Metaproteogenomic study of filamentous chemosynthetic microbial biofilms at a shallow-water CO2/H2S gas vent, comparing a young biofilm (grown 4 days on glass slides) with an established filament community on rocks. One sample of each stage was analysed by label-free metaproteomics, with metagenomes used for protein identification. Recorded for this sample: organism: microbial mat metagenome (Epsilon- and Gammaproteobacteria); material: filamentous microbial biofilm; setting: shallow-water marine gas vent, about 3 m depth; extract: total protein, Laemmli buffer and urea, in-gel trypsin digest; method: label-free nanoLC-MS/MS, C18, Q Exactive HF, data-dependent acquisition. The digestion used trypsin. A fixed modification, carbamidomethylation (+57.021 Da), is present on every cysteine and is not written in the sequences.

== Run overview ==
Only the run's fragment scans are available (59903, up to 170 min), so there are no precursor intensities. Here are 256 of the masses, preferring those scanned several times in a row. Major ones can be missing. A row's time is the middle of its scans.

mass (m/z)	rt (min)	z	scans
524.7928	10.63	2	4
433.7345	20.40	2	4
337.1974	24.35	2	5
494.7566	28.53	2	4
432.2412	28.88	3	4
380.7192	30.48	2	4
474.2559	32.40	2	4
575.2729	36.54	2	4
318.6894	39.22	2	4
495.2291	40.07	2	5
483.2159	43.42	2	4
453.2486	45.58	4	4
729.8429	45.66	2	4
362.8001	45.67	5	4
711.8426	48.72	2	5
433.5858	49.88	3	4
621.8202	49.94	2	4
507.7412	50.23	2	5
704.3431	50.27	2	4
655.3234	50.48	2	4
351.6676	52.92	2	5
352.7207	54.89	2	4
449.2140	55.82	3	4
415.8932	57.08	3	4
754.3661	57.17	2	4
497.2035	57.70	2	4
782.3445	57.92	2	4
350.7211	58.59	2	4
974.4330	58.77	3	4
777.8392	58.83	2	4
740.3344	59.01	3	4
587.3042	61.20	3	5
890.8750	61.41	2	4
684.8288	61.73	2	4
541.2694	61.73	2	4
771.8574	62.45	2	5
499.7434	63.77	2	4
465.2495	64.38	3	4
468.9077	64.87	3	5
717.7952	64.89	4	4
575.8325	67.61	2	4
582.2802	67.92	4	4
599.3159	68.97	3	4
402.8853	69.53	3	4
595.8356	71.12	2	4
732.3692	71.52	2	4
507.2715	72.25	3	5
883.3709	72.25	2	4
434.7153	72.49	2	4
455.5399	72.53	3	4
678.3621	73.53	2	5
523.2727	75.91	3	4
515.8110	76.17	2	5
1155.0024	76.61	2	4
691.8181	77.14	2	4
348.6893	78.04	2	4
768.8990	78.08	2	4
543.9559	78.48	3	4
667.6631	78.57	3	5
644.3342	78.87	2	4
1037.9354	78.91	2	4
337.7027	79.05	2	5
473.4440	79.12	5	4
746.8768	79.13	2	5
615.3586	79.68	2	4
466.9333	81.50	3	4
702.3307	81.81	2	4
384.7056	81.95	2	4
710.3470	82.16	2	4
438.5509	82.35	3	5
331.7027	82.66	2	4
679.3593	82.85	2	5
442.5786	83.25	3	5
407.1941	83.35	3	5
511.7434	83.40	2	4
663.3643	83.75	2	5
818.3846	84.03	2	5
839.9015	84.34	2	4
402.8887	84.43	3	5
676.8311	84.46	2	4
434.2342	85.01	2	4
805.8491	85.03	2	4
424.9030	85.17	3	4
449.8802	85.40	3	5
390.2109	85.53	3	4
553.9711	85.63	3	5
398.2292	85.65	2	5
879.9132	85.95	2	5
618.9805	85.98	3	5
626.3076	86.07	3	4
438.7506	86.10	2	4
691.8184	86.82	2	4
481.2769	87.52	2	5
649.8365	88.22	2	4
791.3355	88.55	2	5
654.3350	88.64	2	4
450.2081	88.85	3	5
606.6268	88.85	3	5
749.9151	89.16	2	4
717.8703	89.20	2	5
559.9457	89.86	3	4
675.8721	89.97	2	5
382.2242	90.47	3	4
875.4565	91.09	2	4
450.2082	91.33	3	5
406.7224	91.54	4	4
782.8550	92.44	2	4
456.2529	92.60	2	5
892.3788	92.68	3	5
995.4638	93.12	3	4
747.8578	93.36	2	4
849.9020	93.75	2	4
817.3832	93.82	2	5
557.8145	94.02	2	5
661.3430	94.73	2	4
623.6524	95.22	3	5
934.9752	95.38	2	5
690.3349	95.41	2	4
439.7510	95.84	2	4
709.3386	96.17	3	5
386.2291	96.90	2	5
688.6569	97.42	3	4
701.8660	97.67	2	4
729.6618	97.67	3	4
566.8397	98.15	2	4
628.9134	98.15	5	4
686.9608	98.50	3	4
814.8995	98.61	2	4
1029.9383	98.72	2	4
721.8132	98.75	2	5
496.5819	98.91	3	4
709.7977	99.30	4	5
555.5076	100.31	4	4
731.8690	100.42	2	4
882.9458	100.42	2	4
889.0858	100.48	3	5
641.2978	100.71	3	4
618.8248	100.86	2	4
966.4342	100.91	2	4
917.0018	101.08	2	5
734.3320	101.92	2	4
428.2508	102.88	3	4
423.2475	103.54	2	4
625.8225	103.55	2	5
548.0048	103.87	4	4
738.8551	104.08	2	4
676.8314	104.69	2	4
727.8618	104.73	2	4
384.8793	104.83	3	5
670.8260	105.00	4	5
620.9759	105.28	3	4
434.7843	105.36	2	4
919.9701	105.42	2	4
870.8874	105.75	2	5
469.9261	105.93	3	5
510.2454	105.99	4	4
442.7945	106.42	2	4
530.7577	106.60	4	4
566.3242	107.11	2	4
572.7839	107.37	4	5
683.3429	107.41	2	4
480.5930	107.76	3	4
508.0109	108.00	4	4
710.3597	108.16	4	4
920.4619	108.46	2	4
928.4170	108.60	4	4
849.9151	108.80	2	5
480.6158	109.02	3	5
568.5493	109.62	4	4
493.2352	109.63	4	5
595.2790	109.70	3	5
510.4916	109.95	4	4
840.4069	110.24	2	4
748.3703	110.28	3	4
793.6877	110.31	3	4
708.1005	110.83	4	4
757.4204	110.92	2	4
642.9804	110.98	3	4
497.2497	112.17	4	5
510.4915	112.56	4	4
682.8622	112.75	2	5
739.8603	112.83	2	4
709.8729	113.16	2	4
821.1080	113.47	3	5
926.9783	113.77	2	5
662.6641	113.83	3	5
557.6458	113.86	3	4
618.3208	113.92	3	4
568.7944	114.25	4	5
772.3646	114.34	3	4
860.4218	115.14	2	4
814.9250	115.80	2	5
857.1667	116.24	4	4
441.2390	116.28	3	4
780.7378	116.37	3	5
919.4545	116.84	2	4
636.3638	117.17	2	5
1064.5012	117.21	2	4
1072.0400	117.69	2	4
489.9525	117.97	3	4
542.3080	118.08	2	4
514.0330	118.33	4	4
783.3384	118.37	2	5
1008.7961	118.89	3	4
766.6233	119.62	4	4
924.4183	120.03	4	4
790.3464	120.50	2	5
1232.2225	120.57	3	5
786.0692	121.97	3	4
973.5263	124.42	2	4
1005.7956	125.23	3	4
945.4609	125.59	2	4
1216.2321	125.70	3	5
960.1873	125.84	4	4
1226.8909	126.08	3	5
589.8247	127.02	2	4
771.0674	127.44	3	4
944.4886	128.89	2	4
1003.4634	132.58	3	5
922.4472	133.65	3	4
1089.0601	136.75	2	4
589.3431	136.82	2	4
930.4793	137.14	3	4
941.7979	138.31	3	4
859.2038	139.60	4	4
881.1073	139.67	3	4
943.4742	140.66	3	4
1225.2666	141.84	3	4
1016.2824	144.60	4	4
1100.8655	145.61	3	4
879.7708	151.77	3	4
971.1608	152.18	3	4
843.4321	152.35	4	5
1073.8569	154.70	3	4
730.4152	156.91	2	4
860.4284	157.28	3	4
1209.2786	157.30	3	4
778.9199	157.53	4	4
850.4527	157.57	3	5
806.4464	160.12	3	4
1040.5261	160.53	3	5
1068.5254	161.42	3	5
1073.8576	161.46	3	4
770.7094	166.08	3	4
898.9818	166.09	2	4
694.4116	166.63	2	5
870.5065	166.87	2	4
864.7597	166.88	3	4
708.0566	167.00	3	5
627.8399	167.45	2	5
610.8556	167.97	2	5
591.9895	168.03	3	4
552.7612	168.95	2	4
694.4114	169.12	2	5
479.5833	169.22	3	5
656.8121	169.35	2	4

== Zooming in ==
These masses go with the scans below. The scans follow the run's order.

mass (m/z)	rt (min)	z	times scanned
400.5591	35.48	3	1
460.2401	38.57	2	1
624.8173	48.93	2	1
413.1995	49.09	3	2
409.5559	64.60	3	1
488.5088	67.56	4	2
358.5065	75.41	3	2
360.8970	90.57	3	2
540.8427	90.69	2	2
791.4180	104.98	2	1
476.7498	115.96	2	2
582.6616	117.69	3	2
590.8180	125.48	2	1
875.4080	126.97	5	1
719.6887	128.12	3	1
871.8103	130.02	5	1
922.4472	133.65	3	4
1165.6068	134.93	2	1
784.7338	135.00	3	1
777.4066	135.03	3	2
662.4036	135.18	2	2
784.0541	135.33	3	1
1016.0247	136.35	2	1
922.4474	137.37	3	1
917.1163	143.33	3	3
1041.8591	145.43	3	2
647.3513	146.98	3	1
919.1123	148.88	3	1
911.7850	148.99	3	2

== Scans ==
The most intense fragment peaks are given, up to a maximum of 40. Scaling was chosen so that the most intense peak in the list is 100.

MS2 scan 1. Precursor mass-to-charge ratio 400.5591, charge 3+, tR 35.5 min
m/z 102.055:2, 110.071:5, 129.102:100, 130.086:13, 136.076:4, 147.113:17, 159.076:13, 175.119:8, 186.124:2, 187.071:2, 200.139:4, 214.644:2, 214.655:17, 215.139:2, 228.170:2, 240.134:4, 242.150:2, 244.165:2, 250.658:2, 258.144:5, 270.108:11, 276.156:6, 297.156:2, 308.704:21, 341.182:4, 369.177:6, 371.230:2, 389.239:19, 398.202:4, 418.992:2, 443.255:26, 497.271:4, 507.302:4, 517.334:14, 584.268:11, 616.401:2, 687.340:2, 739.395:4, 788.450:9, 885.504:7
What each peak is: [(102.055, "immonium E"), (129.102, "y1-H2O"), (130.086, "y1-NH3"), (147.113, "y1"), (159.076, "a2"), (187.071, "b2"), (200.139, "internal AK"), (228.170, "internal VK"), (250.658, "y4-NH3 2+"), (258.144, "y2-H2O"), (270.108, "internal PGD"), (276.156, "y2"), (297.156, "b3-H2O"), (308.704, "y5 2+"), (369.177, "internal PGDV"), (371.230, "y3-H2O"), (389.239, "y3"), (398.202, "internal KPGD"), (443.255, "y8 2+"), (497.271, "internal PGDVK"), (507.302, "y9 2+"), (517.334, "y4"), (584.268, "b6"), (616.401, "y5"), (788.450, "y7"), (885.504, "y8")]
Sequence: DAKPGDVKLEK
Certainty: firm, 99%

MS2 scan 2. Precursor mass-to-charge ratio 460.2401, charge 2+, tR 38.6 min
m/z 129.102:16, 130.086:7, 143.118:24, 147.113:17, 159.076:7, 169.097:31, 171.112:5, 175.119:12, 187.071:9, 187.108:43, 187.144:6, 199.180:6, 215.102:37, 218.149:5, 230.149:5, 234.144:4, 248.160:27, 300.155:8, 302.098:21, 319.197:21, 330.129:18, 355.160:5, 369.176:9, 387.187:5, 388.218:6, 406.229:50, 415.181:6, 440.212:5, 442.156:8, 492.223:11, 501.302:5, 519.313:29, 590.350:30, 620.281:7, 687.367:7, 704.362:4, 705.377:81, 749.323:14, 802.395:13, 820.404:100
What each peak is: [(129.102, "y1-H2O"), (130.086, "y1-NH3"), (147.113, "y1"), (159.076, "internal SA"), (187.071, "internal DA"), (187.108, "a2"), (215.102, "b2"), (230.149, "y2-H2O"), (248.160, "y2"), (300.155, "internal DAL"), (302.098, "internal DDA"), (319.197, "y3"), (330.129, "b3"), (387.187, "internal DALS"), (388.218, "y4-H2O"), (406.229, "y4"), (415.181, "internal DDAL"), (501.302, "y5-H2O"), (519.313, "y5"), (590.350, "y6"), (687.367, "y7-H2O"), (705.377, "y7"), (802.395, "y8-H2O"), (820.404, "y8")]
Sequence: VDDALSATK
Certainty: firm, 99%

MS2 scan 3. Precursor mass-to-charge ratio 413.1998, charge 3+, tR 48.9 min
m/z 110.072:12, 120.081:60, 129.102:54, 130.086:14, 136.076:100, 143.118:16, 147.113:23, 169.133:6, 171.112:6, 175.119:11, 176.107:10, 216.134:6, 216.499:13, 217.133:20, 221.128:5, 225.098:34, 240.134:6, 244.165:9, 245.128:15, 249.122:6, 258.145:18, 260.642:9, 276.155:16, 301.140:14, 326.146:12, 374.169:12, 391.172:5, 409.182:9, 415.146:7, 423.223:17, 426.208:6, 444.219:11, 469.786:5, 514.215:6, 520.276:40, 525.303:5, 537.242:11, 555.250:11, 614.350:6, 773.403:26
What each peak is: [(110.072, "immonium H"), (120.081, "immonium F"), (129.102, "y1-H2O"), (130.086, "y1-NH3"), (136.076, "immonium Y"), (147.113, "y1"), (217.133, "internal PF-CO"), (225.098, "b2"), (245.128, "internal PF"), (258.145, "y2-H2O"), (260.642, "y4 2+"), (276.155, "y2"), (326.146, "b3"), (374.169, "internal PFE"), (409.182, "b4-H2O"), (423.223, "y3"), (520.276, "y4"), (537.242, "b5-H2O"), (555.250, "b5")]
Sequence: SHTTQYPFEK
Certainty: firm, 99%

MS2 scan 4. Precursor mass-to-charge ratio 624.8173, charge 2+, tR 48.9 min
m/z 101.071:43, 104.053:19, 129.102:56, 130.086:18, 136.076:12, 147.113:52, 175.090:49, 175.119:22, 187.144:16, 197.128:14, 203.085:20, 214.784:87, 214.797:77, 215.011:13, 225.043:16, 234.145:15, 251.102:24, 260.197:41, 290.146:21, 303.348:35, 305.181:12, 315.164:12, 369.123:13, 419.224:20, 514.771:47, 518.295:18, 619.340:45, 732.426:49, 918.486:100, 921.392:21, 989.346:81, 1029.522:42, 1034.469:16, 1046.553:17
What each peak is: [(101.071, "immonium Q"), (104.053, "immonium M"), (129.102, "y1-H2O"), (130.086, "y1-NH3"), (147.113, "y1"), (175.090, "a2"), (203.085, "b2"), (234.145, "y2"), (305.181, "y3"), (315.164, "internal SIN"), (419.224, "y4"), (514.771, "y10-H2O 2+"), (619.340, "y6"), (732.426, "y7"), (918.486, "y9"), (1029.522, "y10-NH3"), (1046.553, "y10")]
Sequence: MAQGEISINASK
Certainty: firm, 99%

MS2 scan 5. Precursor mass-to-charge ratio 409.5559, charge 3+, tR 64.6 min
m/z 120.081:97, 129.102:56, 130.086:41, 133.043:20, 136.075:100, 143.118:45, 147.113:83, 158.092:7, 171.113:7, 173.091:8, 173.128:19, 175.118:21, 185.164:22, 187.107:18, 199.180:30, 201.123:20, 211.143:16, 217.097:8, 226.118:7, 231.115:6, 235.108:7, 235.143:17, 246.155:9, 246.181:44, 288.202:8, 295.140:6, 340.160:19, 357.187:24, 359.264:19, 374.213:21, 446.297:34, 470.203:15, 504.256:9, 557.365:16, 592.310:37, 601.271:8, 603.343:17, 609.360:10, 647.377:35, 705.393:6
What each peak is: [(120.081, "immonium F"), (129.102, "y1-H2O"), (130.086, "y1-NH3"), (136.075, "immonium Y"), (147.113, "y1"), (173.128, "internal SL-CO"), (201.123, "internal SL"), (226.118, "b2-NH3"), (246.181, "y2"), (340.160, "b3-NH3"), (357.187, "b3"), (359.264, "y3"), (446.297, "y4"), (504.256, "b4"), (601.271, "b5-NH3"), (609.360, "y5"), (705.393, "y6-H2O")]
Sequence: KNNFNYSLVK
Certainty: firm, 99%

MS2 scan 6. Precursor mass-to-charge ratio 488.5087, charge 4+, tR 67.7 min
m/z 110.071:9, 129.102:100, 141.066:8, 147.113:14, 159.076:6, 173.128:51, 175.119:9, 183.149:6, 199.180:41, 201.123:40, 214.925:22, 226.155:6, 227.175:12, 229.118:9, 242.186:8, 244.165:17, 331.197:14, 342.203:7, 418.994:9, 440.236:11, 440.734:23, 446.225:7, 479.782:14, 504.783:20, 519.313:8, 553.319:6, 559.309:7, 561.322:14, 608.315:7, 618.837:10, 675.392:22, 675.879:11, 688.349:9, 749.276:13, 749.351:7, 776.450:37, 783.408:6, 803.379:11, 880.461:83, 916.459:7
What each peak is: [(110.071, "immonium H"), (129.102, "y1-H2O"), (147.113, "y1"), (159.076, "a2"), (226.155, "y2-H2O"), (244.165, "y2"), (331.197, "y3"), (446.225, "y4"), (559.309, "y5"), (688.349, "y6"), (803.379, "y7"), (916.459, "y8")]
Sequence: ADKNLHDIKIDELDSPK
Certainty: good, 90%

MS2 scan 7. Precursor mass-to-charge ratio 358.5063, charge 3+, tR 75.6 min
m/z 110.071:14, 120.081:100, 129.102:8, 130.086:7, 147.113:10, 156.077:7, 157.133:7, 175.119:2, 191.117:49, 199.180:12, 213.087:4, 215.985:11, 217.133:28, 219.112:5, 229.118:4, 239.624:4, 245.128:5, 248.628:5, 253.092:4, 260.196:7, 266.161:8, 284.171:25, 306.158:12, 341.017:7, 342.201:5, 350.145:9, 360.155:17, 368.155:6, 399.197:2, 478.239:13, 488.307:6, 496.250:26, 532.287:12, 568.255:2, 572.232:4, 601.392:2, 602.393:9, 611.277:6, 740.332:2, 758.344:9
What each peak is: [(110.071, "immonium H"), (120.081, "immonium F"), (129.102, "y1-H2O"), (130.086, "y1-NH3"), (147.113, "y1"), (191.117, "a2"), (213.087, "internal DP"), (217.133, "internal FP-CO"), (219.112, "b2"), (239.624, "y4-H2O 2+"), (245.128, "internal FP"), (248.628, "y4 2+"), (253.092, "internal DH"), (266.161, "y2-H2O"), (284.171, "y2"), (350.145, "internal PDH"), (360.155, "internal PFD"), (399.197, "y3"), (478.239, "y4-H2O"), (496.250, "y4"), (572.232, "internal PFDPD"), (611.277, "y5"), (740.332, "y6-H2O"), (758.344, "y6")]
Sequence: AFPFDPDHK
Certainty: firm, 99%

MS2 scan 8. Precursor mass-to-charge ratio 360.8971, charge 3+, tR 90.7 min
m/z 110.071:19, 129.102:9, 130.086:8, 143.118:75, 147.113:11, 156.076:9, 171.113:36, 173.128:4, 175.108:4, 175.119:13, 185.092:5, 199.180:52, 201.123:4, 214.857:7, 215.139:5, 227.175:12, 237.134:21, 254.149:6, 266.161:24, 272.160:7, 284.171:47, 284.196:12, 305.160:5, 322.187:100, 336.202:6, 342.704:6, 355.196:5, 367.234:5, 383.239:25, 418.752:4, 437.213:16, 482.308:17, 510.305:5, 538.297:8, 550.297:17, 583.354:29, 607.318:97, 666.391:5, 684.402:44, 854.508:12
What each peak is: [(110.071, "immonium H"), (129.102, "y1-H2O"), (130.086, "y1-NH3"), (147.113, "y1"), (199.180, "a2"), (227.175, "b2"), (254.149, "internal GLT-H2O"), (266.161, "y2-H2O"), (272.160, "internal GLT"), (284.171, "y2"), (284.196, "b3"), (336.202, "internal VVH"), (342.704, "y6 2+"), (383.239, "y3"), (418.752, "y8-H2O 2+"), (482.308, "y4"), (583.354, "y5"), (666.391, "y6-H2O"), (684.402, "y6"), (854.508, "y8")]
Sequence: LLGLTTVVHK
Certainty: firm, 99%

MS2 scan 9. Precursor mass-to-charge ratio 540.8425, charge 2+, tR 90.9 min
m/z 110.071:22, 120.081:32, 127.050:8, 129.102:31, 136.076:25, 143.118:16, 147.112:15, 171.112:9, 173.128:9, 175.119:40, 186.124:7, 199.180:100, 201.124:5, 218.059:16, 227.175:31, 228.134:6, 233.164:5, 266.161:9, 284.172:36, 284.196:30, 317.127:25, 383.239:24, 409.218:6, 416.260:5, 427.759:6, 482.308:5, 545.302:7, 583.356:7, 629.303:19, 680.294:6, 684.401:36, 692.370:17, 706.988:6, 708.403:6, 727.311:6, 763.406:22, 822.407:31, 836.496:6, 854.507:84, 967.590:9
Same neutral mass as scan 8, at another charge and at about the same time. Shared peaks include scan 8's b3, y1, y2, y3, y4, y5, y6 and y8.
What each peak is: [(110.071, "immonium H"), (129.102, "y1-H2O"), (143.118, "internal LG-CO"), (147.112, "y1"), (171.112, "internal LG"), (173.128, "internal TV-CO"), (199.180, "a2"), (201.124, "internal TV"), (227.175, "b2"), (266.161, "y2-H2O"), (284.172, "y2"), (284.196, "b3"), (383.239, "y3"), (427.759, "y8 2+"), (482.308, "y4"), (583.356, "y5"), (684.401, "y6"), (836.496, "y8-H2O"), (854.507, "y8"), (967.590, "y9")]
Sequence: LLGLTTVVHK
Certainty: firm, 99%

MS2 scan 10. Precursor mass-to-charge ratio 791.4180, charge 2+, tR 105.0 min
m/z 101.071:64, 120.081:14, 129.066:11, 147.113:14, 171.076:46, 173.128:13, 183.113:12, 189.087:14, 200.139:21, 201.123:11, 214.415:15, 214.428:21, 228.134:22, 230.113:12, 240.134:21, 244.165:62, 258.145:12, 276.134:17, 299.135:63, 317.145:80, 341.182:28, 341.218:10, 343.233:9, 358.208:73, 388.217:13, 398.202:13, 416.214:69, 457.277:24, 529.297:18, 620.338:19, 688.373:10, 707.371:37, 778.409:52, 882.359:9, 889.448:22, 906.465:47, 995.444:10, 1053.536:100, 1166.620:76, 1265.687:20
What each peak is: [(101.071, "immonium Q"), (120.081, "immonium F"), (147.113, "y1"), (171.076, "b2-H2O"), (189.087, "b2"), (200.139, "internal QV-CO"), (228.134, "internal QV"), (230.113, "internal TQ"), (244.165, "y2"), (276.134, "internal FQ"), (299.135, "b3-H2O"), (317.145, "b3"), (341.182, "y3-NH3"), (341.218, "internal QVL"), (358.208, "y3"), (388.217, "a4"), (398.202, "b4-H2O"), (416.214, "b4"), (457.277, "y4"), (529.297, "b5"), (620.338, "y5"), (688.373, "y12-H2O 2+"), (707.371, "y6"), (778.409, "y7"), (889.448, "y8-NH3"), (906.465, "y8"), (1053.536, "y9"), (1166.620, "y10"), (1265.687, "y11")]
Sequence: STQVLFQASYVNPK
Certainty: firm, 99%

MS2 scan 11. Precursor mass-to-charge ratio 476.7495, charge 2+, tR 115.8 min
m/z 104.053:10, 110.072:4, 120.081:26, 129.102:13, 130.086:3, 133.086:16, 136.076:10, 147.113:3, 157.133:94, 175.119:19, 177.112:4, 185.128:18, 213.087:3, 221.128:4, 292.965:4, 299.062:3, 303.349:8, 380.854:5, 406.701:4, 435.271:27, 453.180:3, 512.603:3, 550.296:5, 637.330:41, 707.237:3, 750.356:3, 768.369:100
What each peak is: [(104.053, "immonium M"), (120.081, "immonium F"), (157.133, "a2"), (175.119, "y1"), (185.128, "b2"), (435.271, "y3"), (550.296, "y4"), (637.330, "y5"), (750.356, "y6-H2O"), (768.369, "y6")]
Sequence: AIMSDFLR
Certainty: firm, 99%

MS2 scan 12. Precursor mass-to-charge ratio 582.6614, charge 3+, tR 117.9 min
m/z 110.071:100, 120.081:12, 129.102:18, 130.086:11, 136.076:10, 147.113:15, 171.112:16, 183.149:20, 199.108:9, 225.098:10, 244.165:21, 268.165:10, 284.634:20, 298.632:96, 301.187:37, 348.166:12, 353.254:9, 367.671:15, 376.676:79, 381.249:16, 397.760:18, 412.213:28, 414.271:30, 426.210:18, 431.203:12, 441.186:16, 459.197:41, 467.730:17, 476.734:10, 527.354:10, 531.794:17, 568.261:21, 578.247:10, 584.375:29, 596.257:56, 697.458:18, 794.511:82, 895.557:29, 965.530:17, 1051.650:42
What each peak is: [(110.071, "immonium H"), (120.081, "immonium F"), (129.102, "y1-H2O"), (130.086, "y1-NH3"), (147.113, "y1"), (171.112, "internal IG"), (199.108, "internal TP"), (225.098, "b2"), (244.165, "y2"), (268.165, "internal PIG"), (298.632, "b5 2+"), (301.187, "y3"), (348.166, "b6 2+"), (367.671, "b7-H2O 2+"), (376.676, "b7 2+"), (381.249, "internal PIGL"), (397.760, "y8 2+"), (414.271, "y4"), (426.210, "b8 2+"), (431.203, "a4"), (441.186, "b4-H2O"), (459.197, "b4"), (467.730, "b9-H2O 2+"), (476.734, "b9 2+"), (527.354, "y5"), (568.261, "a5"), (578.247, "b5-H2O"), (584.375, "y6"), (596.257, "b5"), (697.458, "y7"), (794.511, "y8"), (895.557, "y9"), (1051.650, "y11")]
Sequence: HSSFHVGVTPIGLIGPK
Certainty: firm, 99%

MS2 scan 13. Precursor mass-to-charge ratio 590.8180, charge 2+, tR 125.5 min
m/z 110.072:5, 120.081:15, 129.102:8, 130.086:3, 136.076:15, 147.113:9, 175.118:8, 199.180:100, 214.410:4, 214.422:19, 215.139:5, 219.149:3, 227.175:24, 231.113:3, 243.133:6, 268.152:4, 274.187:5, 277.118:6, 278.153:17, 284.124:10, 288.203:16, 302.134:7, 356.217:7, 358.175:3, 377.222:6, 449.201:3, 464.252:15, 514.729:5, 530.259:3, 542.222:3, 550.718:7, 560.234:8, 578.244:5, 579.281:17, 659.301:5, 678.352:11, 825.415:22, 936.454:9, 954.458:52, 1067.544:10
What each peak is: [(120.081, "immonium F"), (129.102, "y1-H2O"), (130.086, "y1-NH3"), (147.113, "y1"), (199.180, "a2"), (215.139, "internal IE-CO"), (227.175, "b2"), (243.133, "internal IE"), (277.118, "internal EF"), (278.153, "y2"), (284.124, "internal VDS-H2O"), (302.134, "internal VDS"), (356.217, "b3"), (377.222, "y3"), (449.201, "internal FVDS"), (464.252, "y4"), (579.281, "y5"), (678.352, "y6"), (825.415, "y7"), (936.454, "y8-H2O"), (954.458, "y8"), (1067.544, "y9")]
Sequence: IIEFVDSVMK
Certainty: firm, 99%

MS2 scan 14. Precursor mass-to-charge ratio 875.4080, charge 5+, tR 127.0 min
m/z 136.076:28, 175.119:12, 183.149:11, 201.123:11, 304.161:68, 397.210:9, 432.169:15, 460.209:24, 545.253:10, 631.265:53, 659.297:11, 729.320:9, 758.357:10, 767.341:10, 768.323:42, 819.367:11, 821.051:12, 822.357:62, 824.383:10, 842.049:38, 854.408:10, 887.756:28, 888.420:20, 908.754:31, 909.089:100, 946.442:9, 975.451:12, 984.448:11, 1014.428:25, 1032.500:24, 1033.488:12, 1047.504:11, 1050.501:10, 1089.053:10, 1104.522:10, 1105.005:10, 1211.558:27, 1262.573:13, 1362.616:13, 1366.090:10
What each peak is: [(136.076, "immonium Y"), (175.119, "y1"), (201.123, "internal TV"), (304.161, "y2"), (397.210, "internal PLAD"), (432.169, "b3"), (460.209, "b7 2+"), (545.253, "b4"), (631.265, "y5"), (659.297, "b5"), (729.320, "y13 2+"), (767.341, "b14 2+"), (768.323, "y6"), (822.357, "b6"), (842.049, "y22 3+"), (908.754, "y24 3+"), (909.089, "y24 3+ isotope"), (946.442, "y25 3+"), (1014.428, "y8"), (1032.500, "b8"), (1262.573, "y22 2+"), (1362.616, "b12")]
Sequence: MYHINYPLADGSGNITVATTRPETYFGDTAVM[Oxidation]VHPDDER with an M+3 precursor
Certainty: tentative, 55%
Other candidates: MYHINYPLADGSGN[Deamidated]ITVATTRPETYFGDTAVM[Oxidation]VHPDDER with an M+2 precursor, speculative, 35%
Either deamidation, or the instrument picked a heavier isotope.

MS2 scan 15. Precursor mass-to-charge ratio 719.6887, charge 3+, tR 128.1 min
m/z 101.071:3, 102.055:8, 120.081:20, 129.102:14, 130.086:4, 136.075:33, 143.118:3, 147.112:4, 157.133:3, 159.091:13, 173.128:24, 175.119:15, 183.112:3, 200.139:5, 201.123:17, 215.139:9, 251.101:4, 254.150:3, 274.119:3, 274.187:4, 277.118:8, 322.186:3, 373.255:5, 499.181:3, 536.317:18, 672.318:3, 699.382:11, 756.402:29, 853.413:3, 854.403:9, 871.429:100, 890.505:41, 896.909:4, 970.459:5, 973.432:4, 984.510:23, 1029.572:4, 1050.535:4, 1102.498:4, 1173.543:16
What each peak is: [(102.055, "immonium E"), (136.075, "immonium Y"), (159.091, "immonium W"), (173.128, "a2"), (175.119, "y1"), (183.112, "b2-H2O"), (201.123, "b2"), (274.119, "internal SW"), (274.187, "y2"), (373.255, "y3"), (499.181, "internal N[Deamidated]GYY"), (536.317, "y4"), (699.382, "y5"), (756.402, "y6"), (854.403, "y7-NH3"), (871.429, "y7"), (970.459, "y16-NH3 2+"), (984.510, "y8"), (1102.498, "b9"), (1173.543, "b10")]
Sequence: LSWDKVEDEALN[Deamidated]GYYVVR
Certainty: good, 90%

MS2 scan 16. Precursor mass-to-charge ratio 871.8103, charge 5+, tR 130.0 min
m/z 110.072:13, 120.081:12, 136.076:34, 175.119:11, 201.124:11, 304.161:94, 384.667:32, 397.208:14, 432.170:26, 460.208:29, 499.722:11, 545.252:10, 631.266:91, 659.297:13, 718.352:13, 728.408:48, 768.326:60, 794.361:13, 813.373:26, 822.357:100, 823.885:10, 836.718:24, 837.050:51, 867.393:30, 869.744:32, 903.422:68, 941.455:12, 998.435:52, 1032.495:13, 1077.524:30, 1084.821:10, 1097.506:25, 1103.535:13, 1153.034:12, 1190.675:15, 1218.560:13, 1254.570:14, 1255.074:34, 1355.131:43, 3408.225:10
What each peak is: [(110.072, "immonium H"), (120.081, "immonium F"), (136.076, "immonium Y"), (175.119, "y1"), (201.124, "internal TV"), (304.161, "y2"), (384.667, "y6 2+"), (397.208, "internal PLAD"), (432.170, "b3"), (460.208, "b7 2+"), (499.722, "y8 2+"), (545.252, "b4"), (631.266, "y5"), (659.297, "b5"), (768.326, "y6"), (794.361, "a6"), (822.357, "b6"), (823.885, "b15 2+"), (836.718, "y22 3+"), (837.050, "y22 3+ isotope"), (867.393, "y7"), (869.744, "y23 3+"), (903.422, "y24 3+"), (998.435, "y8"), (1032.495, "b8"), (1097.506, "y9"), (1103.535, "b9"), (1218.560, "b10"), (1254.570, "y22 2+"), (1255.074, "y22 2+ isotope")]
Sequence: MYHINYPLADGSGNITVATTRPETYFGDTAVMVHPDDER with an M+1 precursor
Certainty: good, 90%

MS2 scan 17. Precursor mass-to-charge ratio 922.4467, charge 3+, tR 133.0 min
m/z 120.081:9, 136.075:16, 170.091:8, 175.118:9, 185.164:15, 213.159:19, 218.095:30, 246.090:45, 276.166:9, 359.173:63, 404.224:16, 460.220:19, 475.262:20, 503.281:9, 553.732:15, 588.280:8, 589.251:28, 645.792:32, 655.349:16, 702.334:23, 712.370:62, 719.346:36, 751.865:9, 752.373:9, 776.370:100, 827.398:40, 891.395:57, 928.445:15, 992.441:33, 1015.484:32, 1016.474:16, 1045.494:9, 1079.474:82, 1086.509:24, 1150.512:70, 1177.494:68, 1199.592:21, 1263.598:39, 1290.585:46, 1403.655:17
What each peak is: [(175.118, "y1"), (185.164, "internal LV-CO"), (213.159, "internal LV"), (218.095, "a2"), (246.090, "b2"), (276.166, "y2"), (359.173, "b3"), (404.224, "y3"), (460.220, "b4"), (475.262, "y4"), (588.280, "b6"), (655.349, "y6-CH4SO"), (712.370, "y7-CH4SO"), (719.346, "y6"), (776.370, "y7"), (827.398, "y8-CH4SO"), (891.395, "y8"), (928.445, "y9-CH4SO"), (992.441, "y9"), (1045.494, "y20-NH3 2+"), (1079.474, "y10"), (1086.509, "y11-CH4SO"), (1150.512, "y11"), (1177.494, "b12"), (1199.592, "y12-CH4SO"), (1263.598, "y12"), (1290.585, "b13"), (1403.655, "b14")]
Sequence: NMITGAAQM[Oxidation]DGAILVIASTDGPM[Oxidation]AQTR
Certainty: firm, 99%

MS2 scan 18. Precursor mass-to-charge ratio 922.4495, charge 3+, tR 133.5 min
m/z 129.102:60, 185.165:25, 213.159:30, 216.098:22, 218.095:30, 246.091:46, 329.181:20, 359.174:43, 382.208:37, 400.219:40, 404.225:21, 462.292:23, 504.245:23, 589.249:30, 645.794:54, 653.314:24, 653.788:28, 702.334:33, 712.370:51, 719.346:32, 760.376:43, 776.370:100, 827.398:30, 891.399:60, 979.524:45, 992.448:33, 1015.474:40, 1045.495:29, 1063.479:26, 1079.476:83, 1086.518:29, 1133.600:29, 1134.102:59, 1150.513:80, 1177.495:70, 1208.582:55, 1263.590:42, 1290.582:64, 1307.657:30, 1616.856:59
The same precursor as scan 17 and at about the same time. Shared peaks include that scan's y3, y6, y7, y8, y9, y10, y11 and y12.
What each peak is: [(185.165, "internal LV-CO"), (213.159, "internal LV"), (218.095, "a2"), (246.091, "b2"), (359.174, "b3"), (404.225, "y3"), (712.370, "y7-CH4SO"), (719.346, "y6"), (776.370, "y7"), (827.398, "y8-CH4SO"), (891.399, "y8"), (992.448, "y9"), (1015.474, "y10-CH4SO"), (1045.495, "y20-NH3 2+"), (1079.476, "y10"), (1086.518, "y11-CH4SO"), (1150.513, "y11"), (1177.495, "b12"), (1263.590, "y12"), (1290.582, "b13")]
Sequence: NMITGAAQM[Oxidation]DGAILVIASTDGPM[Oxidation]AQTR
Certainty: good, 90%

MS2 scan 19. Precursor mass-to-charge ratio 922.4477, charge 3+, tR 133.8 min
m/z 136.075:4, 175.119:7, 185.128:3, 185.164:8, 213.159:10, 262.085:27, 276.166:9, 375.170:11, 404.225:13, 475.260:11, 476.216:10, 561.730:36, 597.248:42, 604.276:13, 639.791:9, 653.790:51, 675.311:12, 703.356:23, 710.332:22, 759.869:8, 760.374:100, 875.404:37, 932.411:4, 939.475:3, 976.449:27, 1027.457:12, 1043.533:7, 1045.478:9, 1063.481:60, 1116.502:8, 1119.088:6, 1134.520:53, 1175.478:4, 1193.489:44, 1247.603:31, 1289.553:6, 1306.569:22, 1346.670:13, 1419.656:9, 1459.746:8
Same precursor as scan 17. A modification may sit on another residue here, which would move the fragments between the two sites. The peaks in common include that scan's y1, y2, y3 and y4.
What each peak is: [(175.119, "y1"), (185.128, "internal AI"), (185.164, "internal LV-CO"), (213.159, "internal LV"), (262.085, "b2"), (276.166, "y2"), (375.170, "b3"), (404.225, "y3"), (475.260, "y4"), (476.216, "b4"), (604.276, "b6"), (675.311, "b7"), (703.356, "y6"), (760.374, "y7"), (875.404, "y8"), (976.449, "y9"), (1045.478, "y10-H2O"), (1063.481, "y10"), (1116.502, "y11-H2O"), (1134.520, "y11"), (1175.478, "b12-H2O"), (1193.489, "b12"), (1247.603, "y12"), (1289.553, "b13-NH3"), (1306.569, "b13"), (1346.670, "y13"), (1419.656, "b14"), (1459.746, "y14")]
Sequence: NM[Oxidation]ITGAAQM[Oxidation]DGAILVIASTDGPMAQTR
Certainty: firm, 99%

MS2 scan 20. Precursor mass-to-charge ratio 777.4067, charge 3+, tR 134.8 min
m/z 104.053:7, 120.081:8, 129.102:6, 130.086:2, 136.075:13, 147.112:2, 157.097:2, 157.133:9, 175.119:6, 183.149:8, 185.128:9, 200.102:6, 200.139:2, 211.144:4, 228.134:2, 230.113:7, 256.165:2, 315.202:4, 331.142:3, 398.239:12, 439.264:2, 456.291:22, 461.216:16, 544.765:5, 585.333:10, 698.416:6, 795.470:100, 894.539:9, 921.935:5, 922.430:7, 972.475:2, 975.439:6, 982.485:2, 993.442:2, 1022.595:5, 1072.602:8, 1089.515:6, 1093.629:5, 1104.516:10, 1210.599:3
What each peak is: [(104.053, "immonium M"), (136.075, "immonium Y"), (157.133, "a2"), (175.119, "y1"), (183.149, "internal PI-CO"), (185.128, "b2"), (200.102, "internal AQ"), (200.139, "internal QV-CO"), (211.144, "internal PI"), (228.134, "internal QV"), (256.165, "b3"), (331.142, "internal MAQ"), (398.239, "y7 2+"), (439.264, "y4-NH3"), (456.291, "y4"), (585.333, "y5"), (698.416, "y6"), (795.470, "y7"), (894.539, "y8"), (975.439, "b9-H2O"), (993.442, "b9"), (1022.595, "y9"), (1089.515, "b10-NH3"), (1093.629, "y10")]
Sequence: AIAEEYNTTLMAQVPIEPAIR
Certainty: firm, 99%

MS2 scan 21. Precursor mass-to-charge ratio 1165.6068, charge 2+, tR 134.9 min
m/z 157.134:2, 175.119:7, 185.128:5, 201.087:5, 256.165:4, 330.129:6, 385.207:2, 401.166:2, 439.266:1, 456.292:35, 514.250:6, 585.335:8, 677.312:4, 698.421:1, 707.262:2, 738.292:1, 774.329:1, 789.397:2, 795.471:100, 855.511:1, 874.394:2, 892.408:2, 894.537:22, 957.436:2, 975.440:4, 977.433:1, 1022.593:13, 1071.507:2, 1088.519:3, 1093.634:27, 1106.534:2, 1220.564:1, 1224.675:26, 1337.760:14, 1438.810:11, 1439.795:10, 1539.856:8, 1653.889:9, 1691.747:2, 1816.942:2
Same neutral mass as scan 20, at another charge and at about the same time. Recurring here: that scan's y1, y4, y5, y6, y7, y8, y9 and y10.
What each peak is: [(157.134, "a2"), (175.119, "y1"), (185.128, "b2"), (201.087, "internal AE"), (256.165, "b3"), (330.129, "internal AEE"), (385.207, "b4"), (439.266, "y4-NH3"), (456.292, "y4"), (514.250, "b5"), (585.335, "y5"), (677.312, "b6"), (698.421, "y6"), (774.329, "b7-NH3"), (795.471, "y7"), (874.394, "b8-H2O"), (892.408, "b8"), (894.537, "y8"), (975.440, "b9-H2O"), (1022.593, "y9"), (1088.519, "b10-H2O"), (1093.634, "y10"), (1106.534, "b10"), (1224.675, "y11"), (1337.760, "y12"), (1438.810, "y13"), (1539.856, "y14"), (1653.889, "y15")]
Sequence: AIAEEYNTTLMAQVPIEPAIR
Certainty: firm, 99%

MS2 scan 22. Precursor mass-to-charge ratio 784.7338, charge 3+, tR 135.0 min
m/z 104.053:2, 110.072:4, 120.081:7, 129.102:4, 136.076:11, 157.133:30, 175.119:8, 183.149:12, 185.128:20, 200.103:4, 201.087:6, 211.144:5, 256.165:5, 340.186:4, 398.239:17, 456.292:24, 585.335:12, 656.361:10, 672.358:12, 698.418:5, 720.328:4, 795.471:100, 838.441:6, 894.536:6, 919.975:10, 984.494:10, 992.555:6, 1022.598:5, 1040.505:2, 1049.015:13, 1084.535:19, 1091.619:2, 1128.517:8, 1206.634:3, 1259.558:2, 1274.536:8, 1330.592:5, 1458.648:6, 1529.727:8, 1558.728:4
What each peak is: no ion series assigned
Sequence: none found

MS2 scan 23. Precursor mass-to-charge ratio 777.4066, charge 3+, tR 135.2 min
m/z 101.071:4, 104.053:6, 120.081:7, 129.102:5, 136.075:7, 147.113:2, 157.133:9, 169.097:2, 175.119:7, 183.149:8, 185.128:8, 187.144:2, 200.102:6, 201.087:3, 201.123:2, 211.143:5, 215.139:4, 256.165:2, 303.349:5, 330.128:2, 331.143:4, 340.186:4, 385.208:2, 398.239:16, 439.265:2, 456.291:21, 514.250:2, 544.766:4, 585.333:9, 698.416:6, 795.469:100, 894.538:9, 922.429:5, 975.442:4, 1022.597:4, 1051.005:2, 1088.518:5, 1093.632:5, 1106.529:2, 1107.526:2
Same precursor as scan 20 and at about the same time. Recurring here: scan 20's y4, y5, y6, y7, y7 2+, y8, y9 and y10.
What each peak is: [(101.071, "immonium Q"), (104.053, "immonium M"), (136.075, "immonium Y"), (157.133, "a2"), (169.097, "internal PA"), (175.119, "y1"), (183.149, "internal PI-CO"), (185.128, "b2"), (187.144, "internal TL-CO"), (200.102, "internal AQ"), (201.087, "internal AE"), (211.143, "internal PI"), (215.139, "internal TL"), (256.165, "b3"), (330.128, "internal AEE"), (331.143, "internal MAQ"), (340.186, "internal PIE"), (385.208, "b4"), (398.239, "y7 2+"), (439.265, "y4-NH3"), (456.291, "y4"), (514.250, "b5"), (585.333, "y5"), (698.416, "y6"), (795.469, "y7"), (894.538, "y8"), (975.442, "b9-H2O"), (1022.597, "y9"), (1088.518, "b10-H2O"), (1093.632, "y10"), (1106.529, "b10"), (1107.526, "b10 isotope")]
Sequence: AIAEEYNTTLMAQVPIEPAIR
Certainty: firm, 99%

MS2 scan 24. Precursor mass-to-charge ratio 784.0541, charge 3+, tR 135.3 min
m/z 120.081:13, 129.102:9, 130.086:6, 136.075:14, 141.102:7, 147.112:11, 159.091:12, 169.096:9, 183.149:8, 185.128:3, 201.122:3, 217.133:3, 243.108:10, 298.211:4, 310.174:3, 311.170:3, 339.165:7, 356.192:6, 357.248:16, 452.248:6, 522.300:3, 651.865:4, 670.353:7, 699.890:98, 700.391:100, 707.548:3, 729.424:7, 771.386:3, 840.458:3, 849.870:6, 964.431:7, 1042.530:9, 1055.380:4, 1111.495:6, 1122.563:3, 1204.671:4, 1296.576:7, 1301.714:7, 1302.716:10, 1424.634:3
What each peak is: [(120.081, "immonium F"), (129.102, "y1-H2O"), (130.086, "y1-NH3"), (136.075, "immonium Y"), (147.112, "y1"), (159.091, "immonium W"), (243.108, "b2"), (298.211, "internal LLA"), (310.174, "y2"), (339.165, "b3-NH3"), (356.192, "b3"), (452.248, "b4-NH3"), (522.300, "b5-H2O"), (964.431, "y7"), (1111.495, "y8"), (1296.576, "y10"), (1424.634, "y11")]
Sequence: QNLLALSWQNAFCQTHQYK
Certainty: fair, 65%
Other candidates: QNLLAISWQNAFCQTHQYK, speculative, 25%
The sequence fits with Ile and with Leu.

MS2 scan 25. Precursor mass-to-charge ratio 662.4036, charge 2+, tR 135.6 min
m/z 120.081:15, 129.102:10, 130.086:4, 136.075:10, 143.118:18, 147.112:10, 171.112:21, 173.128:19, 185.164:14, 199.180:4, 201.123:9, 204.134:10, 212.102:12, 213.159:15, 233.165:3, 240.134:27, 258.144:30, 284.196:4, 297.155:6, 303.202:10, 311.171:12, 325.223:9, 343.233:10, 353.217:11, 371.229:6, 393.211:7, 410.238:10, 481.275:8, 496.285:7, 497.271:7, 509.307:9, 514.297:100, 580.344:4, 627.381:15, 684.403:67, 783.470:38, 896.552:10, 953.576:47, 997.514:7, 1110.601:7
What each peak is: [(129.102, "y1-H2O"), (130.086, "y1-NH3"), (143.118, "a2"), (147.112, "y1"), (171.112, "b2"), (173.128, "internal LS-CO"), (185.164, "internal LV-CO"), (201.123, "internal LS"), (204.134, "y2"), (212.102, "internal PN"), (213.159, "internal LV"), (240.134, "b3-H2O"), (258.144, "b3"), (284.196, "internal IGL"), (303.202, "y3"), (311.171, "internal PNV"), (343.233, "a4"), (353.217, "b4-H2O"), (371.229, "b4"), (410.238, "b5-H2O"), (497.271, "y5-NH3"), (514.297, "y5"), (627.381, "y6"), (684.403, "y7"), (783.470, "y8"), (896.552, "y9"), (953.576, "y10")]
Sequence: GLSIGLVGLPNVGK
Certainty: firm, 99%

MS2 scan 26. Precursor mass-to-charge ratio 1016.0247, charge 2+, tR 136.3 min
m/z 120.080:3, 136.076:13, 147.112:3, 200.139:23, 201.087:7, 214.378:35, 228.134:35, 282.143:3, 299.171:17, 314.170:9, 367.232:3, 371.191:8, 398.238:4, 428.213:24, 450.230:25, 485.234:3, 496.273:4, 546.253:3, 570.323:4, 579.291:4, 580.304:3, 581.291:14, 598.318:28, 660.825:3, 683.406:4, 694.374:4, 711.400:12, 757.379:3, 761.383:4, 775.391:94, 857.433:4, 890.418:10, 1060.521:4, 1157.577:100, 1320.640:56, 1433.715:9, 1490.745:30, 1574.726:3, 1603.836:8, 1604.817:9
What each peak is: [(136.076, "immonium Y"), (200.139, "a2"), (201.087, "internal AE"), (228.134, "b2"), (282.143, "b3-NH3"), (299.171, "b3"), (314.170, "internal IAE"), (371.191, "internal AELG"), (428.213, "b4"), (450.230, "y4"), (570.323, "a6"), (579.291, "y11 2+"), (580.304, "b6-H2O"), (581.291, "b6-NH3"), (598.318, "b6"), (660.825, "y12 2+"), (683.406, "a7"), (694.374, "b7-NH3"), (711.400, "b7"), (757.379, "y7-H2O"), (775.391, "y7"), (857.433, "b8-NH3"), (890.418, "y8"), (1060.521, "y10"), (1157.577, "y11"), (1320.640, "y12"), (1433.715, "y13"), (1490.745, "y14"), (1603.836, "y15")]
Sequence: NIAELGIYPAVDPLDSTSR
Certainty: firm, 99%

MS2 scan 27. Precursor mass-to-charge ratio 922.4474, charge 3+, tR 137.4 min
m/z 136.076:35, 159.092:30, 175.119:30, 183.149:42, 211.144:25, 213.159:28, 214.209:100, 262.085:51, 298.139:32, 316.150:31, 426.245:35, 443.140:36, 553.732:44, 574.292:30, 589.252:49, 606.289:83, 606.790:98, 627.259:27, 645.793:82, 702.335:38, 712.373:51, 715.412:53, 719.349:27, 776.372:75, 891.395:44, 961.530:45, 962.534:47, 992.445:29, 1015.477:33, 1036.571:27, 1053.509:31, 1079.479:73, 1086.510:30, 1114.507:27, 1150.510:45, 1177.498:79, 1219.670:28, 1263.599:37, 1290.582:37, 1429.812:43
The same precursor as scan 17, but 4 min later. A modification may sit on another residue here, which would move the fragments between the two sites. The peaks in common include that scan's y1, y6, y7, y8, y9, y10, y11 and y12.
What each peak is: [(175.119, "y1"), (262.085, "b2"), (712.373, "y7-CH4SO"), (719.349, "y6"), (776.372, "y7"), (891.395, "y8"), (992.445, "y9"), (1015.477, "y10-CH4SO"), (1079.479, "y10"), (1086.510, "y11-CH4SO"), (1150.510, "y11"), (1177.498, "b12"), (1263.599, "y12"), (1290.582, "b13")]
Sequence: NM[Oxidation]ITGAAQMDGAILVIASTDGPM[Oxidation]AQTR
Certainty: fair, 80%
Other candidates: NMITGAAQM[Oxidation]DGAILVIASTDGPM[Oxidation]AQTR, speculative, 5%
Positional isomers that this scan does not fully resolve.

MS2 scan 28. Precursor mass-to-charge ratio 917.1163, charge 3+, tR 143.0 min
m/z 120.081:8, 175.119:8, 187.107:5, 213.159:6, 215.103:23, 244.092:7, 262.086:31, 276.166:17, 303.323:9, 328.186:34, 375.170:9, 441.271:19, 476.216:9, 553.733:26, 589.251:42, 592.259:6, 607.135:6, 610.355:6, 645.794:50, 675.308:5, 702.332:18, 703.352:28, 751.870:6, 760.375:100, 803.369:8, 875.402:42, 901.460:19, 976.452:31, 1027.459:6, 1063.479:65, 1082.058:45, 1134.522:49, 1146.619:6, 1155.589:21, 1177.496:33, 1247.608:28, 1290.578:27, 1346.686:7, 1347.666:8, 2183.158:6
Relative to scan 17, this peptide measures about 15.99 Da lighter. Shared peaks include that scan's b12, b13, y1 and y2. Shifted by that mass: that scan's y6 to 703.352, y7 to 760.375, y8 to 875.402, y9 to 976.452, y10 to 1063.479.
What each peak is: [(175.119, "y1"), (213.159, "internal LV"), (244.092, "internal DGA"), (262.086, "b2"), (276.166, "y2"), (375.170, "b3"), (476.216, "b4"), (675.308, "b7"), (703.352, "y6"), (760.375, "y7"), (803.369, "b8"), (875.402, "y8"), (976.452, "y9"), (1063.479, "y10"), (1134.522, "y11"), (1177.496, "b12"), (1247.608, "y12"), (1290.578, "b13"), (1346.686, "y13")]
Sequence: NM[Oxidation]ITGAAQMDGAILVIASTDGPMAQTR
Certainty: firm, 99%

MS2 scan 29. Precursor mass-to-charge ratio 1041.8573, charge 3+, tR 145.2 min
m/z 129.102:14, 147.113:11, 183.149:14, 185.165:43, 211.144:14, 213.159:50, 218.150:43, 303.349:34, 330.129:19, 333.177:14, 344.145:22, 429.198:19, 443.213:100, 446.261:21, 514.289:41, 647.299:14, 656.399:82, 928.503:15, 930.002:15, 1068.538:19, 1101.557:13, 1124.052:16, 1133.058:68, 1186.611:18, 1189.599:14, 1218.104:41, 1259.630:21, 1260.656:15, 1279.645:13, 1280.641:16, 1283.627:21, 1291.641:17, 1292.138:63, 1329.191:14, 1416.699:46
What each peak is: no ion series assigned
Sequence: none found

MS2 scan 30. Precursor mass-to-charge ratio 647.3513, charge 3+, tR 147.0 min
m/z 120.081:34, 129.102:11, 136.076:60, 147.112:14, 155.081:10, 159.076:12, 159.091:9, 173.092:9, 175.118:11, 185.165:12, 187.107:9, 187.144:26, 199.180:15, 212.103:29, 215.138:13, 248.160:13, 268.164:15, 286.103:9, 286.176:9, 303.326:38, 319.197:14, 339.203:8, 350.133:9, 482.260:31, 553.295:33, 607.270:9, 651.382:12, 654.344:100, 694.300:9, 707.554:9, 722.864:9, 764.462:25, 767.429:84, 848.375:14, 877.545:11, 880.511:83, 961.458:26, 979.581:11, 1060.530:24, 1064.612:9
What each peak is: [(129.102, "y1-H2O"), (136.076, "immonium Y"), (147.112, "y1"), (155.081, "internal PG"), (159.076, "b2"), (173.092, "internal TA"), (187.107, "internal VS"), (187.144, "internal LT-CO"), (212.103, "b3-H2O"), (215.138, "internal LT"), (248.160, "y2"), (268.164, "internal PGL"), (286.176, "internal LTA"), (319.197, "y3"), (350.133, "internal AYD"), (482.260, "y4"), (553.295, "y5"), (607.270, "b6"), (654.344, "y6"), (694.300, "b7"), (767.429, "y7"), (848.375, "b9"), (880.511, "y8"), (961.458, "b10"), (979.581, "y9"), (1060.530, "b11")]
Sequence: ASAYDVSPGLVLLTAYATK
Certainty: firm, 99%

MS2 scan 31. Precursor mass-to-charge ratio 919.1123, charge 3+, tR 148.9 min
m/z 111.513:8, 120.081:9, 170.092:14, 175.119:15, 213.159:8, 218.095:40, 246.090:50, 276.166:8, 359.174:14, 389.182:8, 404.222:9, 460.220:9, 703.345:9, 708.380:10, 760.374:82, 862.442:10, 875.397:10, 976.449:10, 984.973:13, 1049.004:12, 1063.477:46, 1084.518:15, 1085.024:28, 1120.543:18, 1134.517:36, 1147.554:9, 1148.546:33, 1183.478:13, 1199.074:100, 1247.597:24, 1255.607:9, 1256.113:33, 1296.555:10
Relative to scan 28, this peptide measures about 5.99 Da heavier. Shared peaks include scan 28's y2, y6, y7, y8, y9, y10, y11 and y12. Moved by the same mass: scan 28's b12 to 1183.478, b13 to 1296.555.
What each peak is: [(175.119, "y1"), (213.159, "internal LV"), (218.095, "a2"), (246.090, "b2"), (276.166, "y2"), (359.174, "b3"), (404.222, "y3"), (460.220, "b4"), (703.345, "y6"), (760.374, "y7"), (875.397, "y8"), (976.449, "y9"), (984.973, "y19 2+"), (1049.004, "y20 2+"), (1063.477, "y10"), (1084.518, "y21 2+"), (1085.024, "y21 2+ isotope"), (1134.517, "y11"), (1148.546, "y23 2+"), (1183.478, "b12"), (1199.074, "y24 2+"), (1247.597, "y12"), (1255.607, "y25 2+"), (1296.555, "b13")]
Sequence: NMITGAAQMDGAILVIASTDGPMAQTR, carrying a sodium ion in place of a proton (+21.982 Da) at an undetermined site
Certainty: good, 90%

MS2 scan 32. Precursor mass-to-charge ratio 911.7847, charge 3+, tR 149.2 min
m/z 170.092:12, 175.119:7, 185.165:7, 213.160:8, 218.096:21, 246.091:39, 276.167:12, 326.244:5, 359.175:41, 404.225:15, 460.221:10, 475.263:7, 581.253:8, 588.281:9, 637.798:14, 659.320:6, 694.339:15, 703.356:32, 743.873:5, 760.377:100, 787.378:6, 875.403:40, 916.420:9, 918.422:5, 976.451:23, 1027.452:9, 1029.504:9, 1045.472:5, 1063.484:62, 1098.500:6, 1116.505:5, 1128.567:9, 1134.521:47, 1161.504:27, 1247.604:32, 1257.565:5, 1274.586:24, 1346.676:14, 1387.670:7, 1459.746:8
Against scan 28, the neutral mass is about 15.99 Da lighter. The peaks in common include that scan's y6, y7, y8, y9, y10, y11, y12 and y13. Shifted by that mass: that scan's b2 to 246.091, b3 to 359.175, b4 to 460.221, b7 to 659.320, b8 to 787.378.
What each peak is: [(175.119, "y1"), (185.165, "internal LV-CO"), (213.160, "internal LV"), (218.096, "a2"), (246.091, "b2"), (276.167, "y2"), (326.244, "internal ILV"), (359.175, "b3"), (404.225, "y3"), (460.221, "b4"), (475.263, "y4"), (588.281, "b6"), (659.320, "b7"), (703.356, "y6"), (760.377, "y7"), (787.378, "b8"), (875.403, "y8"), (918.422, "b9"), (976.451, "y9"), (1029.504, "y20-NH3 2+"), (1045.472, "y10-H2O"), (1063.484, "y10"), (1116.505, "y11-H2O"), (1128.567, "y23-H2O 2+"), (1134.521, "y11"), (1161.504, "b12"), (1247.604, "y12"), (1257.565, "b13-NH3"), (1274.586, "b13"), (1346.676, "y13"), (1387.670, "b14"), (1459.746, "y14")]
Sequence: NMITGAAQMDGAILVIASTDGPMAQTR
Certainty: firm, 99%

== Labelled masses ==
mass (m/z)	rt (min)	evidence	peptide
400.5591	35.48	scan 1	DAKPGDVKLEK
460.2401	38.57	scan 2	VDDALSATK
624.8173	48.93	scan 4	MAQGEISINASK
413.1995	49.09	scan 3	SHTTQYPFEK
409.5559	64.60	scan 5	KNNFNYSLVK
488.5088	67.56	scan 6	ADKNLHDIKIDELDSPK
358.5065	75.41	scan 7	AFPFDPDHK
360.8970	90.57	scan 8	LLGLTTVVHK
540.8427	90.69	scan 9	LLGLTTVVHK
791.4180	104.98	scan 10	STQVLFQASYVNPK
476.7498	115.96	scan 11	AIMSDFLR
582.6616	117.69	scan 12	HSSFHVGVTPIGLIGPK
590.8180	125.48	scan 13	IIEFVDSVMK
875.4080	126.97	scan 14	MYHINYPLADGSGNITVATTRPETYFGDTAVM[Oxidation]VHPDDER with an M+3 precursor (uncertain)
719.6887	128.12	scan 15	LSWDKVEDEALN[Deamidated]GYYVVR
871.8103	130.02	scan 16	MYHINYPLADGSGNITVATTRPETYFGDTAVMVHPDDER with an M+1 precursor
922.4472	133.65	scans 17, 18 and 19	NM[Oxidation]ITGAAQM[Oxidation]DGAILVIASTDGPMAQTR
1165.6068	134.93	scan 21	AIAEEYNTTLMAQVPIEPAIR
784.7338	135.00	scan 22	unlabelled
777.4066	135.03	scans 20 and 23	AIAEEYNTTLMAQVPIEPAIR
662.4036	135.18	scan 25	GLSIGLVGLPNVGK
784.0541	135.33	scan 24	QNLLALSWQNAFCQTHQYK (I or L uncertain)
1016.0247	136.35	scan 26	NIAELGIYPAVDPLDSTSR
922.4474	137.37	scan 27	NM[Oxidation]ITGAAQMDGAILVIASTDGPM[Oxidation]AQTR (site uncertain)
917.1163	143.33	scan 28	NM[Oxidation]ITGAAQMDGAILVIASTDGPMAQTR
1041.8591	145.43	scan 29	unlabelled
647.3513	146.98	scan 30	ASAYDVSPGLVLLTAYATK
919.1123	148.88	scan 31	NMITGAAQMDGAILVIASTDGPMAQTR with a sodium ion in place of a proton (+21.982 Da); the site is not settled
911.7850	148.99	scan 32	NMITGAAQMDGAILVIASTDGPMAQTR